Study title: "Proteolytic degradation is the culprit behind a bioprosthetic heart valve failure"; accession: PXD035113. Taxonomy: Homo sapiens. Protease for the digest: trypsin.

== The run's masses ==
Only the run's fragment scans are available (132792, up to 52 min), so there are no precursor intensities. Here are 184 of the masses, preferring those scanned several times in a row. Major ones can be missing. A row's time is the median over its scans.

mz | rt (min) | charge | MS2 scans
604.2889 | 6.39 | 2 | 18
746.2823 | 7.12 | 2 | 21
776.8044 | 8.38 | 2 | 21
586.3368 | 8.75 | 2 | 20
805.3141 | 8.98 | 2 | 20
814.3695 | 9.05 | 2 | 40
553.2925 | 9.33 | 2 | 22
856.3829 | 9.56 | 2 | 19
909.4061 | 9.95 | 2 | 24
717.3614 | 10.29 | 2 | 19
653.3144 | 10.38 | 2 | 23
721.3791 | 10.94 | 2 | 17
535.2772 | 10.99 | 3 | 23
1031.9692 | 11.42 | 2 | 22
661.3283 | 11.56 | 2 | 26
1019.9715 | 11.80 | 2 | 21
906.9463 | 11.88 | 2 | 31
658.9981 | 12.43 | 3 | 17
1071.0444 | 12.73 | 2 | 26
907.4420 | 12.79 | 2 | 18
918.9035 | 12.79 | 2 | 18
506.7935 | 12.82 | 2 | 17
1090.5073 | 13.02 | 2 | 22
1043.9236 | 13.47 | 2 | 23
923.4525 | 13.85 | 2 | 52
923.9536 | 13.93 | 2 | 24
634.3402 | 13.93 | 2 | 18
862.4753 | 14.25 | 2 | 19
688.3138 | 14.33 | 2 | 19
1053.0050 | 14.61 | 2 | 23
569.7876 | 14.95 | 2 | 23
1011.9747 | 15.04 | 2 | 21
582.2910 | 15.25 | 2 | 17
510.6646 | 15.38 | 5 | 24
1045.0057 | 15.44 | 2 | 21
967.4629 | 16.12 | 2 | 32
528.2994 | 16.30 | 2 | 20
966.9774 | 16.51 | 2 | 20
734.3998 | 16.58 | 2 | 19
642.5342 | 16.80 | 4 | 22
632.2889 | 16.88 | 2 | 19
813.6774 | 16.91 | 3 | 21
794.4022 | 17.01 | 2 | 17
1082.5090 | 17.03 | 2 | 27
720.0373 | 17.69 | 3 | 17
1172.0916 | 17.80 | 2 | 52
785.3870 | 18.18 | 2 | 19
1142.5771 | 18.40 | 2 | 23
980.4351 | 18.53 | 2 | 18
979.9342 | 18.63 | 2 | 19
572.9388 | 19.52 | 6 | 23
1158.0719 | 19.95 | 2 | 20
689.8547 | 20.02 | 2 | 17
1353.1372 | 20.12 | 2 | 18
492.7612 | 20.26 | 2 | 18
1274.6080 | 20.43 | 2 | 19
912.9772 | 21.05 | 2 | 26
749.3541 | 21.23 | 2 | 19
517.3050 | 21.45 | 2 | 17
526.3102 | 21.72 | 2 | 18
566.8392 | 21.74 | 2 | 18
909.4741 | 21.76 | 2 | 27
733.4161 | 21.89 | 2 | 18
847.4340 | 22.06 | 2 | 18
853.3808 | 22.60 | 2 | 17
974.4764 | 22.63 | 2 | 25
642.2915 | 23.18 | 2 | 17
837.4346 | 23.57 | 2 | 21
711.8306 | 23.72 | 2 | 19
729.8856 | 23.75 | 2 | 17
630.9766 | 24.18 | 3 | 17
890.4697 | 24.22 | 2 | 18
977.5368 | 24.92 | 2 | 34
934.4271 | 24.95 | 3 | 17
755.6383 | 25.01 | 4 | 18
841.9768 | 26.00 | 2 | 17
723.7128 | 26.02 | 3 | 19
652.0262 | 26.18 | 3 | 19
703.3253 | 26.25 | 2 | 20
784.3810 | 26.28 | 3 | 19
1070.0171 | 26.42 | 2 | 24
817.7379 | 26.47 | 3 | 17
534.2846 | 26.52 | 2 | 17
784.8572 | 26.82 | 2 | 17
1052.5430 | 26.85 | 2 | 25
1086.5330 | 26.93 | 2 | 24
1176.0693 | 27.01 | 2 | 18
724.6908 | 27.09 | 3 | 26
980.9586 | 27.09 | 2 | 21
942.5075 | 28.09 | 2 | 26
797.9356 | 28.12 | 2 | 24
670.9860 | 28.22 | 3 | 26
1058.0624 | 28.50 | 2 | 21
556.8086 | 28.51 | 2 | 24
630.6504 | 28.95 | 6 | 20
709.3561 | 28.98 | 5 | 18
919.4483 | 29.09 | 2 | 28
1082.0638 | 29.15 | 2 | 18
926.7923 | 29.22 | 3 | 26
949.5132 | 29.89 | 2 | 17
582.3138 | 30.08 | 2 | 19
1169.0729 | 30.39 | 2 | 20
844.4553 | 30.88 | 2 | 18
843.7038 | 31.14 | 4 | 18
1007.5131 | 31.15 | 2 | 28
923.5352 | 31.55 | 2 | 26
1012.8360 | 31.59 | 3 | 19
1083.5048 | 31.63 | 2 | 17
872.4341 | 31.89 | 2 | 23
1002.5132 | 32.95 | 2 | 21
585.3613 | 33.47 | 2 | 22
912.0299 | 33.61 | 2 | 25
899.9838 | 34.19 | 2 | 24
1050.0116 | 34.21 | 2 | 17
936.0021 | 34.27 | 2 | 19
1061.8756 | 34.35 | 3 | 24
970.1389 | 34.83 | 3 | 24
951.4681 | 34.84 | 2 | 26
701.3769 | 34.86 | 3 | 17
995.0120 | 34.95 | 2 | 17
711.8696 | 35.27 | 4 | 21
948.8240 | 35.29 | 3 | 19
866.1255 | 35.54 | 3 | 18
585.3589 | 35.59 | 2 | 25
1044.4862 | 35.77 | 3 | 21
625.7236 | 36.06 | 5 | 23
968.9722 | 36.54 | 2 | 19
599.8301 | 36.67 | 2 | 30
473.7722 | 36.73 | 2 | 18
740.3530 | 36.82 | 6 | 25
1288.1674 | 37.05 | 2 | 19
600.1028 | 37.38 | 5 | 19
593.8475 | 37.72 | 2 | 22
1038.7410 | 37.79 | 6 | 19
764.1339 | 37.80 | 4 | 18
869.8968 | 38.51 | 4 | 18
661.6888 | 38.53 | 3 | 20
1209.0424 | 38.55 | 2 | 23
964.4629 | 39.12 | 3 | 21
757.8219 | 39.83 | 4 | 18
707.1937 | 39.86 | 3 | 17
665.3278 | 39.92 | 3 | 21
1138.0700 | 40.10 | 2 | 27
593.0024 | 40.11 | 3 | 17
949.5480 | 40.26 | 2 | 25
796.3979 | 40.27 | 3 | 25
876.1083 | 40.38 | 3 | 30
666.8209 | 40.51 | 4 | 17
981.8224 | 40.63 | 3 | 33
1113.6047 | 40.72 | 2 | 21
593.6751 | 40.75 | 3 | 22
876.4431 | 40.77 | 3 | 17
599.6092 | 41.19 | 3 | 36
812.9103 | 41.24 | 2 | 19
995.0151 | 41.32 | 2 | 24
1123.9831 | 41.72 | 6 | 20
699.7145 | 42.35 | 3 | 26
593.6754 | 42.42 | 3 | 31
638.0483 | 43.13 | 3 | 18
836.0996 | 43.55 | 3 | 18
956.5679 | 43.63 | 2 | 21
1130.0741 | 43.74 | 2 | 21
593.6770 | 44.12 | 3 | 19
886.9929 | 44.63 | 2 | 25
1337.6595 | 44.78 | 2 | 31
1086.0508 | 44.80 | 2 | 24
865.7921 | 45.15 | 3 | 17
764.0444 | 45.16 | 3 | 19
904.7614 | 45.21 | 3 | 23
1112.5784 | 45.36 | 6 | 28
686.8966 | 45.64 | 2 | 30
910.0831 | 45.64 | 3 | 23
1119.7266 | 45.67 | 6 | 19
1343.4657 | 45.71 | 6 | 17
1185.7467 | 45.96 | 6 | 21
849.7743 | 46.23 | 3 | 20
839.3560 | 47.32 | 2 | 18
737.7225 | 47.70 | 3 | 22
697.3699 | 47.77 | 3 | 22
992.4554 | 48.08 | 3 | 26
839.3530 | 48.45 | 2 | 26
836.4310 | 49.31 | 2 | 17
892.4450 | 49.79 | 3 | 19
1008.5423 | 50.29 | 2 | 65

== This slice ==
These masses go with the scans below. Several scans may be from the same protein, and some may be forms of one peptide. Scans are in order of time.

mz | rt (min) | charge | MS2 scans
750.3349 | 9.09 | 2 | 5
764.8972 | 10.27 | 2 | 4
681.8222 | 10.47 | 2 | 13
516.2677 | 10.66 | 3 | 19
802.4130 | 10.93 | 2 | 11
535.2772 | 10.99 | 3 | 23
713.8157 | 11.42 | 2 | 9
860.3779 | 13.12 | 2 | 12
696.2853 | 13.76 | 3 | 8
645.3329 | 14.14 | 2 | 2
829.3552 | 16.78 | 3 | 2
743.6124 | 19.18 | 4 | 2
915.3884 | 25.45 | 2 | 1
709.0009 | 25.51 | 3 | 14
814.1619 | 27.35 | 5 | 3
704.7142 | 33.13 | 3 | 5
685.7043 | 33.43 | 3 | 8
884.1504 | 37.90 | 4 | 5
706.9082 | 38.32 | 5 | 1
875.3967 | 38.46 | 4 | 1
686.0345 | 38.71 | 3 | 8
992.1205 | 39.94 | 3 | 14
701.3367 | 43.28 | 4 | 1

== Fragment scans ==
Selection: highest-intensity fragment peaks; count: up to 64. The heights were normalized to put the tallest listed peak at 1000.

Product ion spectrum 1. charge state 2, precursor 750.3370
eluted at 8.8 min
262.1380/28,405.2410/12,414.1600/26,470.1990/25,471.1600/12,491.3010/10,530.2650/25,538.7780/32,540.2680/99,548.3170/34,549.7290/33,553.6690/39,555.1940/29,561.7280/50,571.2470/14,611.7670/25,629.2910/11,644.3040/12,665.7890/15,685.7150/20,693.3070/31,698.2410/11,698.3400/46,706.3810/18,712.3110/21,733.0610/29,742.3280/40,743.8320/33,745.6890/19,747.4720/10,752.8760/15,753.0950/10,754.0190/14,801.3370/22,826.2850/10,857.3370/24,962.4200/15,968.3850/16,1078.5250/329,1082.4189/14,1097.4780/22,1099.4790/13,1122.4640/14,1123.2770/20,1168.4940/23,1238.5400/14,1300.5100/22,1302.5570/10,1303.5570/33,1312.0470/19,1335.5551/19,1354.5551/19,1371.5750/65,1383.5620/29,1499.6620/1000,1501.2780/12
What each peak is:
  262.1380 y_2 +DK
  1082.4189 y_9
  1300.5100 y_11 +AF
  1371.5750 y_12 +A
  968.3850 b_8
  1238.5400 b_11 +QAA
  1354.5551 y_12-NH3
  1335.5551 b_12-H2O
  1499.6620 precursor
Proposed peptides: {"KAAFTEC(+57.02)C(+57.02)QAADK": 0.65}
From: Albumin (ALB, P02768), if the peptide is right

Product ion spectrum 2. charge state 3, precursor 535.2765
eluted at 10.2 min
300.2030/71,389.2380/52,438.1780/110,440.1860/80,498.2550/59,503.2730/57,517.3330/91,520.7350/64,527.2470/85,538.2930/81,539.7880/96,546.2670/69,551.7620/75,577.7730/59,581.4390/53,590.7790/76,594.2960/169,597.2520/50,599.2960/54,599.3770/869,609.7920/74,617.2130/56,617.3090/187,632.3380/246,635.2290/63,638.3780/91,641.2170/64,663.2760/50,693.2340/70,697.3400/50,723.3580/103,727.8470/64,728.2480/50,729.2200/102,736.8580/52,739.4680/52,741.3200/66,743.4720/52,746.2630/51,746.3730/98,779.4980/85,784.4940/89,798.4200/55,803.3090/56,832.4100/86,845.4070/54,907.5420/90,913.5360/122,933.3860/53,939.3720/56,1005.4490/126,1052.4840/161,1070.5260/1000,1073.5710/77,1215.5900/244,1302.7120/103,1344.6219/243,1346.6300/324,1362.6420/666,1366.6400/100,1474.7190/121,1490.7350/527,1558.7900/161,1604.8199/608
What each peak is:
  389.2380 y_3 +LEK
  599.3770 y_5 +PL
  784.4940 y_6 +K(+57.02)
  913.5360 y_7 +E
  1073.5710 y_8 +C(+57.02)
  617.3090 y_9^2+ +C(+57.02)
  1362.6420 y_10 +E
  1490.7350 y_11 +K
  1005.4490 b_7
  551.7620 b_8^2+ +P
  1215.5900 b_9 +L
  1344.6219 y_10-H2O
  803.3090 b_6-NH3
  599.2960 b_9-H2O^2+
  635.2290 internal-C(+57.02)C(+57.02)EK(+57.02)
Proposed peptides: {"LKEC(+57.02)C(+57.02)EK(+57.02)PLLEK": 0.75}
From: Albumin (ALB, P02768), if the peptide is right

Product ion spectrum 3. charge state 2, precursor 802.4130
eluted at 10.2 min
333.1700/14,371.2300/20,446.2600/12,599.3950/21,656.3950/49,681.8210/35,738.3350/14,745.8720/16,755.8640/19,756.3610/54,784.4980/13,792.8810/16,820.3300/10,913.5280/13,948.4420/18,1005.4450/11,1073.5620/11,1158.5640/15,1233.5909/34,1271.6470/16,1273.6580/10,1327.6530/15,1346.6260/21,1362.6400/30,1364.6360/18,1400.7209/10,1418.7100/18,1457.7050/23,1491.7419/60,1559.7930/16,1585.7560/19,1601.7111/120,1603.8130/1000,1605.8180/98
What each peak is:
  446.2600 y_3 +LE(+57.02)K
  656.3950 y_5 +PL
  784.4980 y_6 +K
  913.5280 y_7 +E
  1073.5620 y_8 +C(+57.02)
  1233.5909 y_9 +C(+57.02)
  1362.6400 y_10 +E
  681.8210 y_10^2+
  745.8720 y_11^2+ +K
  371.2300 b_3 +LKE
  820.3300 b_6 +C(+57.02)C(+57.02)E
  1158.5640 b_9 +KPL
  1271.6470 b_10 +L
  1457.7050 b_11 +E(+57.02)
  1603.8130 precursor
Proposed peptides: {"LKEC(+57.02)C(+57.02)EKPLLE(+57.02)K": 0.90}
From: Albumin (ALB, P02768)

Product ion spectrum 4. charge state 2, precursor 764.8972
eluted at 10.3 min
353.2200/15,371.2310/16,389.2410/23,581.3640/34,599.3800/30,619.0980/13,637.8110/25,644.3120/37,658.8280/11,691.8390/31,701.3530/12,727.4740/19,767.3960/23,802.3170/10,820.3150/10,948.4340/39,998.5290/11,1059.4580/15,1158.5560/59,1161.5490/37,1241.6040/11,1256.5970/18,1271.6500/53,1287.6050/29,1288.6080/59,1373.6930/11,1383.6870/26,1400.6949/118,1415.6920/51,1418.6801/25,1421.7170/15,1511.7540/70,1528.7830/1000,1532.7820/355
Relative to scan 3, the neutral mass is about 75.03 Da lighter. Recurring here: that scan's b_3. Shifted by that mass, divided by the ion's charge: scan 3's y_8 to 998.5290, y_9 to 1158.5560, y_10 to 1287.6050, y_10^2+ to 644.3120.
What each peak is:
  389.2410 y_3 +LEK
  599.3800 y_5 +PL
  727.4740 y_6 +K
  998.5290 y_8 +C(+57.02)E(-18.01)
  1158.5560 y_9 +C(+57.02)
  1287.6050 y_10 +E
  644.3120 y_10^2+
  1415.6920 y_11 +K
  371.2310 b_3 +LKE
  802.3170 b_6 +C(+57.02)C(+57.02)E(-18.01)
  691.8390 b_11^2+
  581.3640 y_5-H2O
  353.2200 b_3-H2O
  1528.7830 precursor
Proposed peptides: {"LKEC(+57.02)C(+57.02)E(-18.01)KPLLEK": 0.90}
From: Albumin (ALB, P02768)

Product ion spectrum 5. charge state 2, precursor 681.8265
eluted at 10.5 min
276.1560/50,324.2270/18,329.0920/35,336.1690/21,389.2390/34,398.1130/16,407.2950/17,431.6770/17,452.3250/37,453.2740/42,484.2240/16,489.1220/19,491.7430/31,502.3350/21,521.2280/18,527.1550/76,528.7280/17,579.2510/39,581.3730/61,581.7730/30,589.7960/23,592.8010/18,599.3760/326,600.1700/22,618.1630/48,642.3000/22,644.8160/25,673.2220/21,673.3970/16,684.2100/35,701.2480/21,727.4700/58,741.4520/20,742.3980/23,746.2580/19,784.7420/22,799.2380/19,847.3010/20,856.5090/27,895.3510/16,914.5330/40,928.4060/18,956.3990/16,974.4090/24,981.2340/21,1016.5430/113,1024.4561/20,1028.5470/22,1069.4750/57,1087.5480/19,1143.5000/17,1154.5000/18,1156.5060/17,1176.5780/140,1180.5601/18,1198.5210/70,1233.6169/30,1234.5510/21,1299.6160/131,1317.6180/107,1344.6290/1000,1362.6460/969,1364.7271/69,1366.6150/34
Compared with scan 4, this peptide measures about 166.14 Da lighter. Recurring here: scan 4's y_3, y_5 and y_6.
What each peak is:
  276.1560 y_2 +EK
  389.2390 y_3 +L
  599.3760 y_5 +PL
  727.4700 y_6 +K
  856.5090 y_7 +E
  1016.5430 y_8 +C(+57.02)
  1176.5780 y_9 +C(+57.02)
  974.4090 b_7
  581.3730 y_5-H2O
  329.0920 b_2-H2O
  489.1220 b_3-H2O
  618.1630 b_4-H2O
  746.2580 b_5-H2O
  956.3990 b_7-H2O
  1069.4750 b_8-H2O
  1198.5210 b_9-H2O
  1362.6460 precursor
  324.2270 internal-PLL
  452.3250 internal-KPLL
  453.2740 internal-PLLE
Proposed peptides: {"E(+57.02)C(+57.02)C(+57.02)EKPLLEK": 0.60, "(+57.02)-EC(+57.02)C(+57.02)EKPLLEK": 0.30}
From: Albumin (ALB, P02768)

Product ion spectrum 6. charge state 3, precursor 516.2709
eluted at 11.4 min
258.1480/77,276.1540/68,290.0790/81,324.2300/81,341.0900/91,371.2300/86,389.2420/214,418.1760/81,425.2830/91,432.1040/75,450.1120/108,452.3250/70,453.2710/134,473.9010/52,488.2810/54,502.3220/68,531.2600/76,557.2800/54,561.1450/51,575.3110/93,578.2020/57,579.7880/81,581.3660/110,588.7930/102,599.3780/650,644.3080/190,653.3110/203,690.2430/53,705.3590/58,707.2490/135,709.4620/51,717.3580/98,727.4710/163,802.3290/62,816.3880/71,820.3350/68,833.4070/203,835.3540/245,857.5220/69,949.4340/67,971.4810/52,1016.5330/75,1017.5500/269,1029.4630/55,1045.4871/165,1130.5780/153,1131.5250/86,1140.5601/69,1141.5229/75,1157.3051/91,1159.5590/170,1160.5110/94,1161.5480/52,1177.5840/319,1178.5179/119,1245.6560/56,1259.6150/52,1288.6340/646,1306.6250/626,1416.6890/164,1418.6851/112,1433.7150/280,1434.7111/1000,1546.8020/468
Against scan 3, the neutral mass is about 57.02 Da lighter. Shared peaks include that scan's b_3 and b_6. Moved by the same mass, divided by the ion's charge: that scan's y_3 to 389.2420, y_5 to 599.3780, y_6 to 727.4710, y_8 to 1016.5330, y_10^2+ to 653.3110.
What each peak is:
  276.1540 y_2 +EK
  389.2420 y_3 +L
  502.3220 y_4 +L
  599.3780 y_5 +P
  727.4710 y_6 +K
  1016.5330 y_8 +C(+57.02)E
  588.7930 y_9^2+ +C(+57.02)
  653.3110 y_10^2+ +E
  1433.7150 y_11 +K
  717.3580 y_11^2+
  371.2300 b_3 +LKE
  531.2600 b_4 +C(+57.02)
  820.3350 b_6 +C(+57.02)E
  1045.4871 b_8 +KP
  579.7880 b_9^2+ +L
  258.1480 y_2-H2O
  581.3660 y_5-H2O
  709.4620 y_6-H2O
  1159.5590 y_9-NH3
  644.3080 y_10-H2O^2+
  1416.6890 y_11-NH3
  802.3290 b_6-H2O
  1140.5601 b_9-H2O
  1546.8020 precursor
  324.2300 internal-PLL
  418.1760 internal-KEC(+57.02)
  432.1040 internal-EC(+57.02)C(+57.02)-H2O
  450.1120 internal-EC(+57.02)C(+57.02)
  452.3250 internal-KPLL
  453.2710 internal-PLLE
Proposed peptides: {"LKEC(+57.02)C(+57.02)EKPLLEK": 0.99}
From: Albumin (ALB, P02768)

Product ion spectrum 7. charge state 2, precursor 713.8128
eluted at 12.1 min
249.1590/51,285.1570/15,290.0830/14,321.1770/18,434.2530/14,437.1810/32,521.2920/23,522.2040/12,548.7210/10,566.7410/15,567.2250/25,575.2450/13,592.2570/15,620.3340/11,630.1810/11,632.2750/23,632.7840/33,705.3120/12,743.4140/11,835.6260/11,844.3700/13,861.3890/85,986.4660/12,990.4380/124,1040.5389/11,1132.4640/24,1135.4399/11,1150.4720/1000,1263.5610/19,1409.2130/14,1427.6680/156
What each peak is:
  321.1770 y_3 +SSK
  434.2530 y_4 +I
  521.2920 y_5 +S
  861.3890 y_8 +N(-17.03)QD
  990.4380 y_9 +E
  1150.4720 y_10 +C(+57.02)
  1263.5610 y_11 +I
  632.2750 y_11^2+
  437.1810 b_3 +YIC(+57.02)
  844.3700 y_8-NH3
  1132.4640 y_10-H2O
  566.7410 y_10-H2O^2+
  567.2250 y_10-NH3^2+
  249.1590 a_2
  705.3120 precursor-NH3^2+
Proposed peptides: {"YIC(+57.02)EN(-17.03)QDSISSK": 0.40, "YIC(+57.02)ENQ(-17.03)DSISSK": 0.30}
From: Albumin (ALB, P02768), if the peptide is right

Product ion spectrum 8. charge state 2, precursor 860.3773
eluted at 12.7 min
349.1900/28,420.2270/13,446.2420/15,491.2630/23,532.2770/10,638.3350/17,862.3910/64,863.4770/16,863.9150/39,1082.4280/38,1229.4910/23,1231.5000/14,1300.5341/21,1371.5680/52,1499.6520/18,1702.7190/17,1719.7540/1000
What each peak is:
  532.2770 y_5
  1082.4280 y_9
  1229.4910 y_10 +F
  1300.5341 y_11 +A
  1371.5680 y_12 +A
  1499.6520 y_13 +K
  349.1900 b_2 +(+57.02)-YK
  420.2270 b_3 +A
  491.2630 b_4 +A
  638.3350 b_5 +F
  1719.7540 precursor
Proposed peptides: {"(+57.02)-YKAAFTEC(+57.02)C(+57.02)QAADK": 0.35}
From: Albumin (ALB, P02768), if the peptide is right

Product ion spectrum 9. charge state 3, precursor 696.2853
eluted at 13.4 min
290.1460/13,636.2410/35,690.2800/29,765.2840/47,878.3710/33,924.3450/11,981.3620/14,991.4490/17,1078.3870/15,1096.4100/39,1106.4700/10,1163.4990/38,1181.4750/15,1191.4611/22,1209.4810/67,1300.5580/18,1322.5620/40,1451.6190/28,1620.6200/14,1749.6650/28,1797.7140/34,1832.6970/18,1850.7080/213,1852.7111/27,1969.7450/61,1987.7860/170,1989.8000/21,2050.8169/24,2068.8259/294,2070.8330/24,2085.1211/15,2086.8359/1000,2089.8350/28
What each peak is:
  290.1460 y_2 +DR
  636.2410 y_5 +C(+57.02)AD
  765.2840 y_6 +E
  878.3710 y_7 +L
  991.4490 y_8 +L
  1106.4700 y_9 +D
  1163.4990 y_10 +G
  1300.5580 y_11 +H
  1620.6200 y_13 +C(+57.02)C(+57.02)
  1749.6650 y_14 +E
  1850.7080 y_15 +T
  1987.7860 y_16 +H
  924.3450 b_7
  981.3620 b_8 +G
  1209.4810 b_10 +DL
  1322.5620 b_11 +L
  1451.6190 b_12 +E
  1797.7140 b_15 +C(+57.02)AD
  1832.6970 y_15-H2O
  1969.7450 y_16-H2O
  1078.3870 b_9-H2O
  1191.4611 b_10-H2O
  1181.4750 a_10
  690.2800 precursor-H2O^3+
  2086.8359 precursor
Proposed peptides: {"VHTEC(+57.02)C(+57.02)HGDLLEC(+57.02)ADDR": 0.99}
From: Albumin (ALB, P02768)

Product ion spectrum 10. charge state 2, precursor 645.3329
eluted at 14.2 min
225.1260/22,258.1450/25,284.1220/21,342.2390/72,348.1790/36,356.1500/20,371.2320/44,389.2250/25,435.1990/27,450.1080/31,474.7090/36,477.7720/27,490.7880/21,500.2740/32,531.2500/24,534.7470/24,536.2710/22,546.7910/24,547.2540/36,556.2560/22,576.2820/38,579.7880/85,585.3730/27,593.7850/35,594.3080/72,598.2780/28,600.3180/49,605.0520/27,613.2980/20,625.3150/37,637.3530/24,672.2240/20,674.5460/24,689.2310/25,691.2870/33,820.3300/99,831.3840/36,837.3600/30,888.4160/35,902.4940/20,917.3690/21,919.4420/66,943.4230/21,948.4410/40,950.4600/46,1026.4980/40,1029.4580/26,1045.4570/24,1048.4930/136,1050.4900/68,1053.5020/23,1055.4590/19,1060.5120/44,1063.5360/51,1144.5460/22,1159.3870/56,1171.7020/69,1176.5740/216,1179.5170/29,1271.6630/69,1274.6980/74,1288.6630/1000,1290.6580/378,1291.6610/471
Compared with scan 6, the neutral mass is about 257.14 Da lighter. Recurring here: scan 6's b_3, b_4, b_6 and b_9^2+. Shifted by that mass: that scan's y_5 to 342.2390 (y_3 here), y_11 to 1176.5740 (y_9 here).
What each peak is:
  342.2390 y_3 +PLL
  919.4420 y_7
  1048.4930 y_8 +E
  1176.5740 y_9 +K
  371.2320 b_3 +LKE
  531.2500 b_4 +C(+57.02)
  691.2870 b_5 +C(+57.02)
  820.3300 b_6 +E
  948.4410 b_7 +K
  474.7090 b_7^2+
  579.7880 b_9^2+ +PL
Proposed peptides: {"LKEC(+57.02)C(+57.02)EKPLL": 0.99}
From: Albumin (ALB, P02768)

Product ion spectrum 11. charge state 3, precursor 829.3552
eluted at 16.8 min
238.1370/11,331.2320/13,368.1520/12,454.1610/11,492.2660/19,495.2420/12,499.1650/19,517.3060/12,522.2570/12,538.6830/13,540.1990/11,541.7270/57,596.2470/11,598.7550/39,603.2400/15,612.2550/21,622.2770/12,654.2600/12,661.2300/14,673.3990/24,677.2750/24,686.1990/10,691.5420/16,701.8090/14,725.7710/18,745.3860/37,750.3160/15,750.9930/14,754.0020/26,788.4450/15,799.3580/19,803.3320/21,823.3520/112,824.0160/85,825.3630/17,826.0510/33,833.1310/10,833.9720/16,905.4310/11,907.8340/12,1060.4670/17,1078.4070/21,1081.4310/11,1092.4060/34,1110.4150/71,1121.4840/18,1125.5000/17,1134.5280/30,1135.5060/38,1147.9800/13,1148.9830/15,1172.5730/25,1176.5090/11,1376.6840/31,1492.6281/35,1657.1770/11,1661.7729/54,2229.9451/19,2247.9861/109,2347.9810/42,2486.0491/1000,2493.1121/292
What each peak is:
  331.2320 y_3 +LAK
  517.3060 y_5 +AD
  673.3990 y_6 +R
  1134.5280 y_10
  1661.7729 y_15
  2247.9861 y_19
  368.1520 b_3 +HTE
  499.1650 b_8^2+
  1110.4150 b_9 +L
  612.2550 b_10^2+ +L
  1078.4070 b_18^2+
  2229.9451 y_19-H2O
  1092.4060 b_9-H2O
  603.2400 b_10-H2O^2+
  823.3520 precursor-H2O^3+
  2486.0491 precursor
Proposed peptides: {"HTEC(+57.02)C(+57.02)HGDLLEC(+57.02)ADDRADLAK": 0.99}
From: Albumin (ALB, P02768)

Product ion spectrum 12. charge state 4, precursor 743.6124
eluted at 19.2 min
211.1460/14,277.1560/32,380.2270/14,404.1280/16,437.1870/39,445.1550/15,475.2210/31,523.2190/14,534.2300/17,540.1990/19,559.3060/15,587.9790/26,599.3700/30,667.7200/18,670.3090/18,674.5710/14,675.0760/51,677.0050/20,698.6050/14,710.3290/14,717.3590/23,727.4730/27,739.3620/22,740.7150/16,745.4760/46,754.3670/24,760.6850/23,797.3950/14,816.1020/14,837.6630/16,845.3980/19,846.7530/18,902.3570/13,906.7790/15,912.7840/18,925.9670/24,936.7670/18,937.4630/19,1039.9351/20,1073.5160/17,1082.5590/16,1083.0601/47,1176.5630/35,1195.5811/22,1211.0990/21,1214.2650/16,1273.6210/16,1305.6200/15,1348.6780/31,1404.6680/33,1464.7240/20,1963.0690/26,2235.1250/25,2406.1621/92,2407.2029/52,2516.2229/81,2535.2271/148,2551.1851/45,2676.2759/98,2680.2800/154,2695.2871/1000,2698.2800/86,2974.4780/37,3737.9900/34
Relative to scan 6, this peptide measures about 1424.63 Da heavier. Shared peaks include scan 6's y_5, y_6 and y_11^2+.
What each peak is:
  599.3700 y_5
  727.4730 y_6 +K
  1176.5630 y_9 +C(+57.02)C(+57.02)E
  1305.6200 y_10 +E
  717.3590 y_11^2+ +K
  587.9790 y_14^3+ +SKL
  1082.5590 y_18^2+
  2406.1621 y_20 +NQ
  2535.2271 y_21 +E
  2695.2871 y_22 +C(+57.02)
  674.5710 y_22^4+
  1404.6680 y_23^2+ +I
  277.1560 b_2 +YI
  437.1870 b_3 +C(+57.02)
  739.3620 precursor-NH3^4+
  211.1460 internal-PL
Proposed peptides: {"YIC(+57.02)ENQDSISSKLKEC(+57.02)C(+57.02)EKPLLEK": 0.90}
From: Albumin (ALB, P02768)

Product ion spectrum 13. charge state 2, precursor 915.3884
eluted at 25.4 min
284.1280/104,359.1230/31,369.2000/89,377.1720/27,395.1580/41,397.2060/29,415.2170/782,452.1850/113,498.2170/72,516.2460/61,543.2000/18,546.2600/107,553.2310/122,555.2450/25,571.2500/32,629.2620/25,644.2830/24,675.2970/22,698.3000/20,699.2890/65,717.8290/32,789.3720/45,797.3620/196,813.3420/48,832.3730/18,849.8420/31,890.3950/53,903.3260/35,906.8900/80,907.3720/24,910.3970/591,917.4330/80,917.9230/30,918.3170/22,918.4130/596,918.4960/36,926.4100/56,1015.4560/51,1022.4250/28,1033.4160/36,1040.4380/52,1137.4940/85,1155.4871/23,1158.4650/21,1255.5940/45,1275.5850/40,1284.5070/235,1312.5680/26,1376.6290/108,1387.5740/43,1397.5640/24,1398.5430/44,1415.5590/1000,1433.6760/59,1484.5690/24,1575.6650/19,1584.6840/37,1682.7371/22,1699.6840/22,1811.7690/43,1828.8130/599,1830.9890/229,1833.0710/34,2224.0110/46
What each peak is:
  415.2170 y_4
  546.2600 y_5 +M
  675.2970 y_6 +E
  1033.4160 y_9 +END
  498.2170 b_4
  698.3000 b_6 +AE
  797.3620 b_7 +V
  926.4100 b_8 +E
  1040.4380 b_9 +N
  1155.4871 b_10 +D
  1284.5070 b_11 +E
  1415.5590 b_12 +M
  849.8420 b_15^2+ +PAD
  397.2060 y_4-H2O
  1022.4250 b_9-H2O
  1397.5640 b_12-H2O
  1398.5430 b_12-NH3
  699.2890 b_12-H2O^2+
  906.8900 precursor-NH3^2+
  359.1230 internal-END
Proposed peptides: {"SHC(+57.02)IAEVENDEMPADL": 0.99}
From: Albumin (ALB, P02768)

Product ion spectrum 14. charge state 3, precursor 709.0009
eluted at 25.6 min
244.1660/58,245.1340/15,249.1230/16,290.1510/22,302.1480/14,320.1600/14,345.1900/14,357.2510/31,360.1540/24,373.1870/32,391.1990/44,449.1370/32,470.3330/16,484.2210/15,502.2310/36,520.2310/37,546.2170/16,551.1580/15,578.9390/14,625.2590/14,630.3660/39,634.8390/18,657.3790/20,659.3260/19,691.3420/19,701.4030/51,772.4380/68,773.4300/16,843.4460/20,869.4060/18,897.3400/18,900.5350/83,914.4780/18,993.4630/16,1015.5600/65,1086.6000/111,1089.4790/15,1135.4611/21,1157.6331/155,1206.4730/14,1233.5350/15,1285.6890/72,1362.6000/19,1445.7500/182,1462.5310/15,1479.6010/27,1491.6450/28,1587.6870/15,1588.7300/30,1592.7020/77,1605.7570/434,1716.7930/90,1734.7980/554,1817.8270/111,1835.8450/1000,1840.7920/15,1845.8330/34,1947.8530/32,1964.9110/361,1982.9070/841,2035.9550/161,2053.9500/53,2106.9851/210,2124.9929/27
What each peak is:
  244.1660 y_2 +PK
  357.2510 y_3 +L
  470.3330 y_4 +L
  630.3660 y_5 +C(+57.02)
  701.4030 y_6 +A
  772.4380 y_7 +A
  900.5350 y_8 +K
  1015.5600 y_9 +D
  1086.6000 y_10 +A
  1157.6331 y_11 +A
  1285.6890 y_12 +Q
  1605.7570 y_14 +C(+57.02)C(+57.02)
  1734.7980 y_15 +E
  1835.8450 y_16 +T
  1982.9070 y_17 +F
  2053.9500 y_18 +A
  290.1510 b_3 +AAF
  391.1990 b_4 +T
  634.8390 y_12-NH3^2+
  1588.7300 y_14-NH3
  1716.7930 y_15-H2O
  1817.8270 y_16-H2O
  1964.9110 y_17-H2O
  2035.9550 y_18-H2O
  373.1870 b_4-H2O
  502.2310 b_5-H2O
  2124.9929 precursor
  249.1230 internal-FT
  302.1480 internal-AFT-H2O
  320.1600 internal-AFT
  551.1580 internal-TEC(+57.02)C(+57.02)
Proposed peptides: {"AAFTEC(+57.02)C(+57.02)QAADKAAC(+57.02)LLPK": 0.99}
From: Albumin (ALB, P02768)

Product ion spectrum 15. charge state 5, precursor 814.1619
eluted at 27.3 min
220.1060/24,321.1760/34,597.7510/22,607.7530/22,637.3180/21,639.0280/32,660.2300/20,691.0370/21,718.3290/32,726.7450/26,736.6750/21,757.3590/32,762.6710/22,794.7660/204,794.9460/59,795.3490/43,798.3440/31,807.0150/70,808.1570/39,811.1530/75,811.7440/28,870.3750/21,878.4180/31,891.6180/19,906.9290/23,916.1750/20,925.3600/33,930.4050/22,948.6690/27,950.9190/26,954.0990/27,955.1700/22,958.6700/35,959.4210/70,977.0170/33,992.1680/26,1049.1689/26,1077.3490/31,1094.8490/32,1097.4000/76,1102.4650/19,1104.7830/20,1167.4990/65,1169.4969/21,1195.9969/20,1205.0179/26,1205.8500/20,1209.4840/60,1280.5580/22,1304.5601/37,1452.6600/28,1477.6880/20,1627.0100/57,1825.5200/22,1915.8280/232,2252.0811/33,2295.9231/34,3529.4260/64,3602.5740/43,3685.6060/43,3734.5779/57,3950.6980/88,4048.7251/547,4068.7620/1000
What each peak is: nothing assigned
Proposed peptides: none found

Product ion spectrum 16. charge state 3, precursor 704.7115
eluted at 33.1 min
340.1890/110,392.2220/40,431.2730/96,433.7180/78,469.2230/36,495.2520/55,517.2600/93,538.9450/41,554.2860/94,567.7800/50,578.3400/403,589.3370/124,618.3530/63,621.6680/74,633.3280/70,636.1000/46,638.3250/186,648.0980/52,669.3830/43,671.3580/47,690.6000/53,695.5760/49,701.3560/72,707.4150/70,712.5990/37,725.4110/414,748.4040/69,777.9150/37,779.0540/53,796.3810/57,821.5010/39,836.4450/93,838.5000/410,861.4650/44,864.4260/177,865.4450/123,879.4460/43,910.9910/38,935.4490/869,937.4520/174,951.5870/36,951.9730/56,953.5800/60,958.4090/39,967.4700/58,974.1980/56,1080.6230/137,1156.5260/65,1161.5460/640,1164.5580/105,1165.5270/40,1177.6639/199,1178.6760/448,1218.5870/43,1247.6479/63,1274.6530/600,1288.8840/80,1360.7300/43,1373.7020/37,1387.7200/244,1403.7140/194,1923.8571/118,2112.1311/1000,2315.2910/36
What each peak is:
  431.2730 y_3 +AK(+57.02)R
  578.3400 y_4 +F
  725.4110 y_5 +F
  838.5000 y_6 +L
  951.5870 y_7 +L
  1080.6230 y_8 +E
  1177.6639 y_9 +P
  589.3370 y_9^2+
  861.4650 y_13^2+
  554.2860 b_4
  701.3560 b_5 +F
  864.4260 b_6 +Y
  935.4490 b_7 +A
  1161.5460 b_9 +PE
  1274.6530 b_10 +L
  1387.7200 b_11 +L
  2112.1311 precursor
  340.1890 internal-PEL
Proposed peptides: {"RHPYFYAPELLFFAK(+57.02)R": 0.70}
From: Albumin (ALB, P02768), if the peptide is right

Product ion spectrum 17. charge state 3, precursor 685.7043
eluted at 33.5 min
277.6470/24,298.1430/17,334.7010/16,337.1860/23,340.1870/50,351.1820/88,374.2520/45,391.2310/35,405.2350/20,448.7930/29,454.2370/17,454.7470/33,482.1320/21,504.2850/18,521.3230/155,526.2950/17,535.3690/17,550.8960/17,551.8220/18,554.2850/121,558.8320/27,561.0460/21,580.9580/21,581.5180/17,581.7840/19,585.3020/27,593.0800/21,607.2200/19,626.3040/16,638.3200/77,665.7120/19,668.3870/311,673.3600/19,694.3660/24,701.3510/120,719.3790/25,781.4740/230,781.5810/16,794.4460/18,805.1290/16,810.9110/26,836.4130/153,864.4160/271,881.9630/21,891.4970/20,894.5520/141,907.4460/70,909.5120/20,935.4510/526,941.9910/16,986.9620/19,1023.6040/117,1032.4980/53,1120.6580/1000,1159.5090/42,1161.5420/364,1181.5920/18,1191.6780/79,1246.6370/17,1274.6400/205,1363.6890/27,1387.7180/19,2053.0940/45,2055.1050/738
What each peak is:
  374.2520 y_3 +AKR
  521.3230 y_4 +F
  668.3870 y_5 +F
  334.7010 y_5^2+
  781.4740 y_6 +L
  894.5520 y_7 +L
  1023.6040 y_8 +E
  1120.6580 y_9 +P
  1191.6780 y_10 +A
  554.2850 b_4
  277.6470 b_4^2+
  701.3510 b_5 +F
  351.1820 b_5^2+
  864.4160 b_6 +Y
  935.4510 b_7 +A
  1032.4980 b_8 +P
  1161.5420 b_9 +E
  1274.6400 b_10 +L
  1387.7180 b_11 +L
  694.3660 b_11^2+
  504.2850 y_4-NH3
  551.8220 y_9-H2O^2+
  673.3600 a_5
  1246.6370 a_10
  2055.1050 precursor
  298.1430 internal-APE
  340.1870 internal-PEL
Proposed peptides: {"RHPYFYAPELLFFAKR": 0.99}
From: Albumin (ALB, P02768)

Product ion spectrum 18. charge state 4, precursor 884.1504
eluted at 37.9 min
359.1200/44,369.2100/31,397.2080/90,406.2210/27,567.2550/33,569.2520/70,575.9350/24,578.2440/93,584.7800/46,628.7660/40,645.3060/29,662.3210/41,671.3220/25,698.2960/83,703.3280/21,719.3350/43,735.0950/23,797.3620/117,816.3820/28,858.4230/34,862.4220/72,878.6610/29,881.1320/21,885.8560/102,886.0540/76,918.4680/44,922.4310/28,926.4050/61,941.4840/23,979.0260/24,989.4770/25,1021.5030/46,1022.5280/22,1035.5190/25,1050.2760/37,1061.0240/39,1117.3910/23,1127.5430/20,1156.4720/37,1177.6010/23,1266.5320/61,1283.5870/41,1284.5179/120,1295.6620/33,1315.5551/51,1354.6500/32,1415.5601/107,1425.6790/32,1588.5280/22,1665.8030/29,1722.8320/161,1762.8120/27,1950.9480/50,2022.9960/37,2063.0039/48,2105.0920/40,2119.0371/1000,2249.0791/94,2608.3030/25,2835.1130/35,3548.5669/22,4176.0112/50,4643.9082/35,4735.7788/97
What each peak is:
  922.4310 y_7
  1021.5030 y_8 +V
  584.7800 y_9^2+ +F
  1283.5870 y_10 +D
  1354.6500 y_11 +A
  1425.6790 y_12 +A
  1722.8320 y_15 +PSL
  918.4680 y_16^2+ +L
  1950.9480 y_17 +D
  2119.0371 y_19 +PA
  569.2520 b_5
  698.2960 b_6 +E
  797.3620 b_7 +V
  926.4050 b_8 +E
  578.2440 b_10^2+ +ND
  1284.5179 b_11 +E
  1415.5601 b_12 +M
  359.1200 internal-END
  397.2080 internal-PADL
Proposed peptides: {"SHC(+57.02)IAEVENDEMPADLPSLAADFVESK(+57.02)DVC(+57.02)K": 0.30, "SHC(+57.02)IAEVENDEMPADLPSLAADFVE(+57.02)SKDVC(+57.02)K": 0.25, "SHC(+57.02)IAEVENDEMPADLPSLAADFVESKD(+57.02)VC(+57.02)K": 0.20}
From: Albumin (ALB, P02768), if the peptide is right

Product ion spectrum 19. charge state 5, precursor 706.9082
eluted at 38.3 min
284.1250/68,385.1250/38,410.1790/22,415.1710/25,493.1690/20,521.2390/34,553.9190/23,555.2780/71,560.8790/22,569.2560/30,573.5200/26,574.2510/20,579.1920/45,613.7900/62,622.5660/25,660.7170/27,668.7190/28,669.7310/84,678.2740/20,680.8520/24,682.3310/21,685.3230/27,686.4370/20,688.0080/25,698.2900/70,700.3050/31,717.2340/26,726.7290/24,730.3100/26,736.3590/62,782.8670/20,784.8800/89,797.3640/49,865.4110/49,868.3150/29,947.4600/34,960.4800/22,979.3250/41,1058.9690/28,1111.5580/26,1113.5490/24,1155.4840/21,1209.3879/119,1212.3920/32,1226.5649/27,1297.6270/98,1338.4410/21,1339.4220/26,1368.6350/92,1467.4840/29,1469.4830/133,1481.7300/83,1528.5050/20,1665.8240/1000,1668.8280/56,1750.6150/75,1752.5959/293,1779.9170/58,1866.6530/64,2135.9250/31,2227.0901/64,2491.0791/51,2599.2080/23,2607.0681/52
Against scan 13, the neutral mass is about 1700.74 Da heavier. Shared peaks include scan 13's b_6, b_7 and b_10.
What each peak is:
  521.2390 y_4
  736.3590 y_6 +SK
  865.4110 y_7 +E
  1111.5580 y_9 +FV
  1226.5649 y_10 +D
  613.7900 y_10^2+
  1297.6270 y_11 +A
  1368.6350 y_12 +A
  1481.7300 y_13 +L
  784.8800 y_14^2+ +S
  1665.8240 y_15 +P
  947.4600 y_17^2+ +DL
  688.0080 y_19^3+ +PA
  2491.0791 y_22 +DE(+37.95)M(+15.99)
  385.1250 b_3 +SHC(+57.02)
  569.2560 b_5 +IA
  698.2900 b_6 +E
  797.3640 b_7 +V
  1155.4840 b_10 +END
  1469.4830 b_12 +E(+37.95)M(+15.99)
  1752.5959 b_15 +PAD
  726.7290 b_12-NH3^2+
  868.3150 b_15-NH3^2+
  284.1250 internal-PAD
  555.2780 internal-PSLAAD
Proposed peptides: {"SHC(+57.02)IAEVENDEM(+15.99)PADLPSLAADFVESKDVC(+57.02)K and a calcium ion in place of two protons (+37.947 Da), position not fixed by the fragments": 0.85}
From: Albumin (ALB, P02768)

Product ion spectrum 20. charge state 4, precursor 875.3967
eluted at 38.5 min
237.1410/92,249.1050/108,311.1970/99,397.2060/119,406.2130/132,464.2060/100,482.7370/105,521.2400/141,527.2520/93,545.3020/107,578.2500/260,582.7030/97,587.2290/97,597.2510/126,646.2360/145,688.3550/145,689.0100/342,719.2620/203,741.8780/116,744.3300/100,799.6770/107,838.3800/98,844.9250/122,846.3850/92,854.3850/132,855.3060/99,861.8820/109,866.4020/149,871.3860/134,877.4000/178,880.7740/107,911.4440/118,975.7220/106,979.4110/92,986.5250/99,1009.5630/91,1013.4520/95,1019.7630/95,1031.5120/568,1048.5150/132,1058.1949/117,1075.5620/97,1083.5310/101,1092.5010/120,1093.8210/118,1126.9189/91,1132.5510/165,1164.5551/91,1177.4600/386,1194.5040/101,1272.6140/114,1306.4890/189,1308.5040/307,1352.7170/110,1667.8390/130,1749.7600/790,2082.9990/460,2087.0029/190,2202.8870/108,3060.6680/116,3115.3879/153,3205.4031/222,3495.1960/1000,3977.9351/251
What each peak is:
  406.2130 y_3 +VC(+57.02)K
  521.2400 y_4 +D
  482.7370 y_8^2+
  1031.5120 y_19^2+
  1177.4600 b_10
  1306.4890 b_11 +E
  719.2620 b_12^2+ +M
  1194.5040 b_22^2+
Proposed peptides: {"SHC(+57.02)IAEVENDEMPADLPSLAADFVESKDVC(+57.02)K with a sodium ion in place of a proton (+21.982 Da); the site is not settled": 0.40}
From: Albumin (ALB, P02768), if the peptide is right

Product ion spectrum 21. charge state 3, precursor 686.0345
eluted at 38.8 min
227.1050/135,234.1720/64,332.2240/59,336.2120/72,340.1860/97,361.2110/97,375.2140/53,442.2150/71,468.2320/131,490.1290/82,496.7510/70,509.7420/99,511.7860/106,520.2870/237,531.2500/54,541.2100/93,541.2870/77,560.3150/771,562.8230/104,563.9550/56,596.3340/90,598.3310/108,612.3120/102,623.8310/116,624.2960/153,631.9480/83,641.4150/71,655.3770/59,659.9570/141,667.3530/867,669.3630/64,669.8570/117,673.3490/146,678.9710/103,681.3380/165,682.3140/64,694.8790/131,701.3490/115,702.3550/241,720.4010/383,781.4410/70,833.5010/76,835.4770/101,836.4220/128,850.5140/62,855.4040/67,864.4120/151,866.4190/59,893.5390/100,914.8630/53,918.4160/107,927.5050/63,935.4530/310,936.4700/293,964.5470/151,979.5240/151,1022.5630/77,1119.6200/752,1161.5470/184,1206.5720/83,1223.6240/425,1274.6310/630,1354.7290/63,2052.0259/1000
What each peak is:
  669.3630 y_5
  701.3490 b_5
  864.4120 b_6 +Y
  935.4530 b_7 +A
  468.2320 b_7^2+
  1161.5470 b_9 +PE
  1274.6310 b_10 +L
  669.8570 y_11-NH3^2+
  918.4160 b_7-NH3
  836.4220 a_6
Proposed peptides: {"RHPYFYAPELLFFAKR(+0.98)": 0.35, "RHPYFYAPELLFFAKR selected as M+1": 0.05}
From: Albumin (ALB, P02768), if the peptide is right

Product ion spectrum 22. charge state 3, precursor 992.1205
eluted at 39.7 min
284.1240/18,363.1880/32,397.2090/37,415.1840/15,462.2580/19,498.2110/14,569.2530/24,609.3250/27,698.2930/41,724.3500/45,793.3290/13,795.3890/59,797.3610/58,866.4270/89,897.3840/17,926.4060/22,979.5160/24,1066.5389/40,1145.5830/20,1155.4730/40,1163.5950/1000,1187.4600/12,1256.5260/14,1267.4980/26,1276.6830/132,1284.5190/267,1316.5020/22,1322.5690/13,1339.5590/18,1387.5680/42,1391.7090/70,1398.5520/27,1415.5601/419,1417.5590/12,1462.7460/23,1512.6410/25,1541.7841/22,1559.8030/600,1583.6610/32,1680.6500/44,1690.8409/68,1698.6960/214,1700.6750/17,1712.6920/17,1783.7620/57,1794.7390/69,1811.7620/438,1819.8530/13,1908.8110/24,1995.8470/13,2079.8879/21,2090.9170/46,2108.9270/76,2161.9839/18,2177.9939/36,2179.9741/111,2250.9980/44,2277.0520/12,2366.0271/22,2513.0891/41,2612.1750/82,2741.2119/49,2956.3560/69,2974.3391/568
Compared with scan 13, this peptide measures about 1144.58 Da heavier. Shared peaks include that scan's b_4, b_6, b_7, b_8, b_10, b_11 and b_12. Shifted by that mass: that scan's y_4 to 1559.8030 (y_15 here), y_5 to 1690.8409 (y_16 here), y_9 to 2177.9939 (y_20 here).
What each peak is:
  363.1880 y_3 +ESK
  462.2580 y_4 +V
  609.3250 y_5 +F
  724.3500 y_6 +D
  795.3890 y_7 +A
  866.4270 y_8 +A
  979.5160 y_9 +L
  1066.5389 y_10 +S
  1163.5950 y_11 +P
  1276.6830 y_12 +L
  1391.7090 y_13 +D
  1462.7460 y_14 +A
  1559.8030 y_15 +P
  1690.8409 y_16 +M
  2177.9939 y_20
  2277.0520 y_21 +V
  498.2110 b_4
  569.2530 b_5 +A
  698.2930 b_6 +E
  797.3610 b_7 +V
  926.4060 b_8 +E
  1155.4730 b_10 +ND
  1284.5190 b_11 +E
  1415.5601 b_12 +M
  1583.6610 b_14 +PA
  1698.6960 b_15 +D
  1811.7620 b_16 +L
  1908.8110 b_17 +P
  1995.8470 b_18 +S
  2108.9270 b_19 +L
  2179.9741 b_20 +A
  2250.9980 b_21 +A
  2366.0271 b_22 +D
  2513.0891 b_23 +F
  2612.1750 b_24 +V
  2741.2119 b_25 +E
  1145.5830 y_11-H2O
  1541.7841 y_15-H2O
  1267.4980 b_11-NH3
  1680.6500 b_15-H2O
  1794.7390 b_16-NH3
  897.3840 b_16-H2O^2+
  2090.9170 b_19-H2O
  1256.5260 a_11
  1387.5680 a_12
  1783.7620 a_16
  2974.3391 precursor
  284.1240 internal-PAD
  397.2090 internal-PADL
Proposed peptides: {"SHC(+57.02)IAEVENDEMPADLPSLAADFVESK": 0.99}
From: Albumin (ALB, P02768)

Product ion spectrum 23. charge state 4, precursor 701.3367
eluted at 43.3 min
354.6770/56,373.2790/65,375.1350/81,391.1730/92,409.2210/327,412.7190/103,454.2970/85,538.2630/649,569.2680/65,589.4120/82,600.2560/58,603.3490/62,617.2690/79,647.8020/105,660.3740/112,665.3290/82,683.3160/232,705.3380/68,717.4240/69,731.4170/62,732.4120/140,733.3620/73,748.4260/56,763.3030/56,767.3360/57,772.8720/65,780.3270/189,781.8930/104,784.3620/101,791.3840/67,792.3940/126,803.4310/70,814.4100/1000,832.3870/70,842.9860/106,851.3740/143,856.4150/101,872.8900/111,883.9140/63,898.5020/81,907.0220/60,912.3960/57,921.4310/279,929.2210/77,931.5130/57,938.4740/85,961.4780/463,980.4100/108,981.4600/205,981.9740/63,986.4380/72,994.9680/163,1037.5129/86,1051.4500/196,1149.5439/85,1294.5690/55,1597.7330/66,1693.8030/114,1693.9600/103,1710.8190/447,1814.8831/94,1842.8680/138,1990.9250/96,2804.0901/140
What each peak is:
  409.2210 y_3 +YAR
  538.2630 y_4 +E
  814.4100 y_6 +LY
  961.4780 y_7 +F
  1149.5439 y_9 +GM
  705.3380 y_11^2+ +FL
  375.1350 b_3 +DVC(+57.02)
  617.2690 b_5 +KN
  780.3270 b_6 +Y
  851.3740 b_7 +A
  980.4100 b_8 +E
  1051.4500 b_9 +A
  1294.5690 b_11 +KD
  647.8020 b_11^2+
  1710.8190 b_15
  921.4310 b_16^2+ +M
  994.9680 b_17^2+ +F
  683.3160 y_5-H2O
  600.2560 b_5-NH3
  763.3030 b_6-NH3
  1693.8030 b_15-NH3
  986.4380 b_17-NH3^2+
Proposed peptides: {"DVC(+57.02)KNYAEAKDVFLGMFLYEYAR": 0.99}
From: Albumin (ALB, P02768)

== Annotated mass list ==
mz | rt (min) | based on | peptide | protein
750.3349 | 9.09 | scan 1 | KAAFTEC(+57.02)C(+57.02)QAADK (uncertain) | ALB, if the peptide is right
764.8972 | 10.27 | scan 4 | LKEC(+57.02)C(+57.02)E(-18.01)KPLLEK | ALB
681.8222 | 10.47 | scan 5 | E(+57.02)C(+57.02)C(+57.02)EKPLLEK (site uncertain) | ALB
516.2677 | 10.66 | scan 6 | LKEC(+57.02)C(+57.02)EKPLLEK | ALB
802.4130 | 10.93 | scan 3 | LKEC(+57.02)C(+57.02)EKPLLE(+57.02)K | ALB
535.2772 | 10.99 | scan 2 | LKEC(+57.02)C(+57.02)EK(+57.02)PLLEK (uncertain) | ALB, if the peptide is right
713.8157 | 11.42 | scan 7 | YIC(+57.02)EN(-17.03)QDSISSK (only a guess) | ALB, if the peptide is right
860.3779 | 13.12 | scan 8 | (+57.02)-YKAAFTEC(+57.02)C(+57.02)QAADK (only a guess) | ALB, if the peptide is right
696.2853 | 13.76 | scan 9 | VHTEC(+57.02)C(+57.02)HGDLLEC(+57.02)ADDR | ALB
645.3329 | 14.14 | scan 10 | LKEC(+57.02)C(+57.02)EKPLL | ALB
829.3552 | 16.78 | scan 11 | HTEC(+57.02)C(+57.02)HGDLLEC(+57.02)ADDRADLAK | ALB
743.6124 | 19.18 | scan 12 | YIC(+57.02)ENQDSISSKLKEC(+57.02)C(+57.02)EKPLLEK | ALB
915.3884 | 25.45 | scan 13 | SHC(+57.02)IAEVENDEMPADL | ALB
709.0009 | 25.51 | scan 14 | AAFTEC(+57.02)C(+57.02)QAADKAAC(+57.02)LLPK | ALB
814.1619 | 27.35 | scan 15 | unknown | -
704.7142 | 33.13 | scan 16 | RHPYFYAPELLFFAK(+57.02)R (uncertain) | ALB, if the peptide is right
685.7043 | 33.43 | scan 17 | RHPYFYAPELLFFAKR | ALB
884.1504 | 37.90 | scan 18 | SHC(+57.02)IAEVENDEMPADLPSLAADFVESK(+57.02)DVC(+57.02)K (only a guess) | ALB, if the peptide is right
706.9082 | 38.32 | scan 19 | SHC(+57.02)IAEVENDEM(+15.99)PADLPSLAADFVESKDVC(+57.02)K with a calcium ion in place of two protons (+37.947 Da); the site is not settled | ALB
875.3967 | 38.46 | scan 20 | SHC(+57.02)IAEVENDEMPADLPSLAADFVESKDVC(+57.02)K with a sodium ion in place of a proton (+21.982 Da); the site is not settled (only a guess) | ALB, if the peptide is right
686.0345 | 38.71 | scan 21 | RHPYFYAPELLFFAKR(+0.98) (only a guess) | ALB, if the peptide is right
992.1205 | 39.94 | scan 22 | SHC(+57.02)IAEVENDEMPADLPSLAADFVESK | ALB
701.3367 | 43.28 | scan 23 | DVC(+57.02)KNYAEAKDVFLGMFLYEYAR | ALB

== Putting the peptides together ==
- Scans 3, 4, 5, 6, 9, 10, 11, 12, 13, 14, 17, 19, 22 and 23: 12 peptides of Albumin (ALB, P02768). These scans cover residues 169-184, 187-205 and 265-360 of its 609 residues. Scans 1, 2, 7, 8, 16, 18, 20 and 21 may belong here too.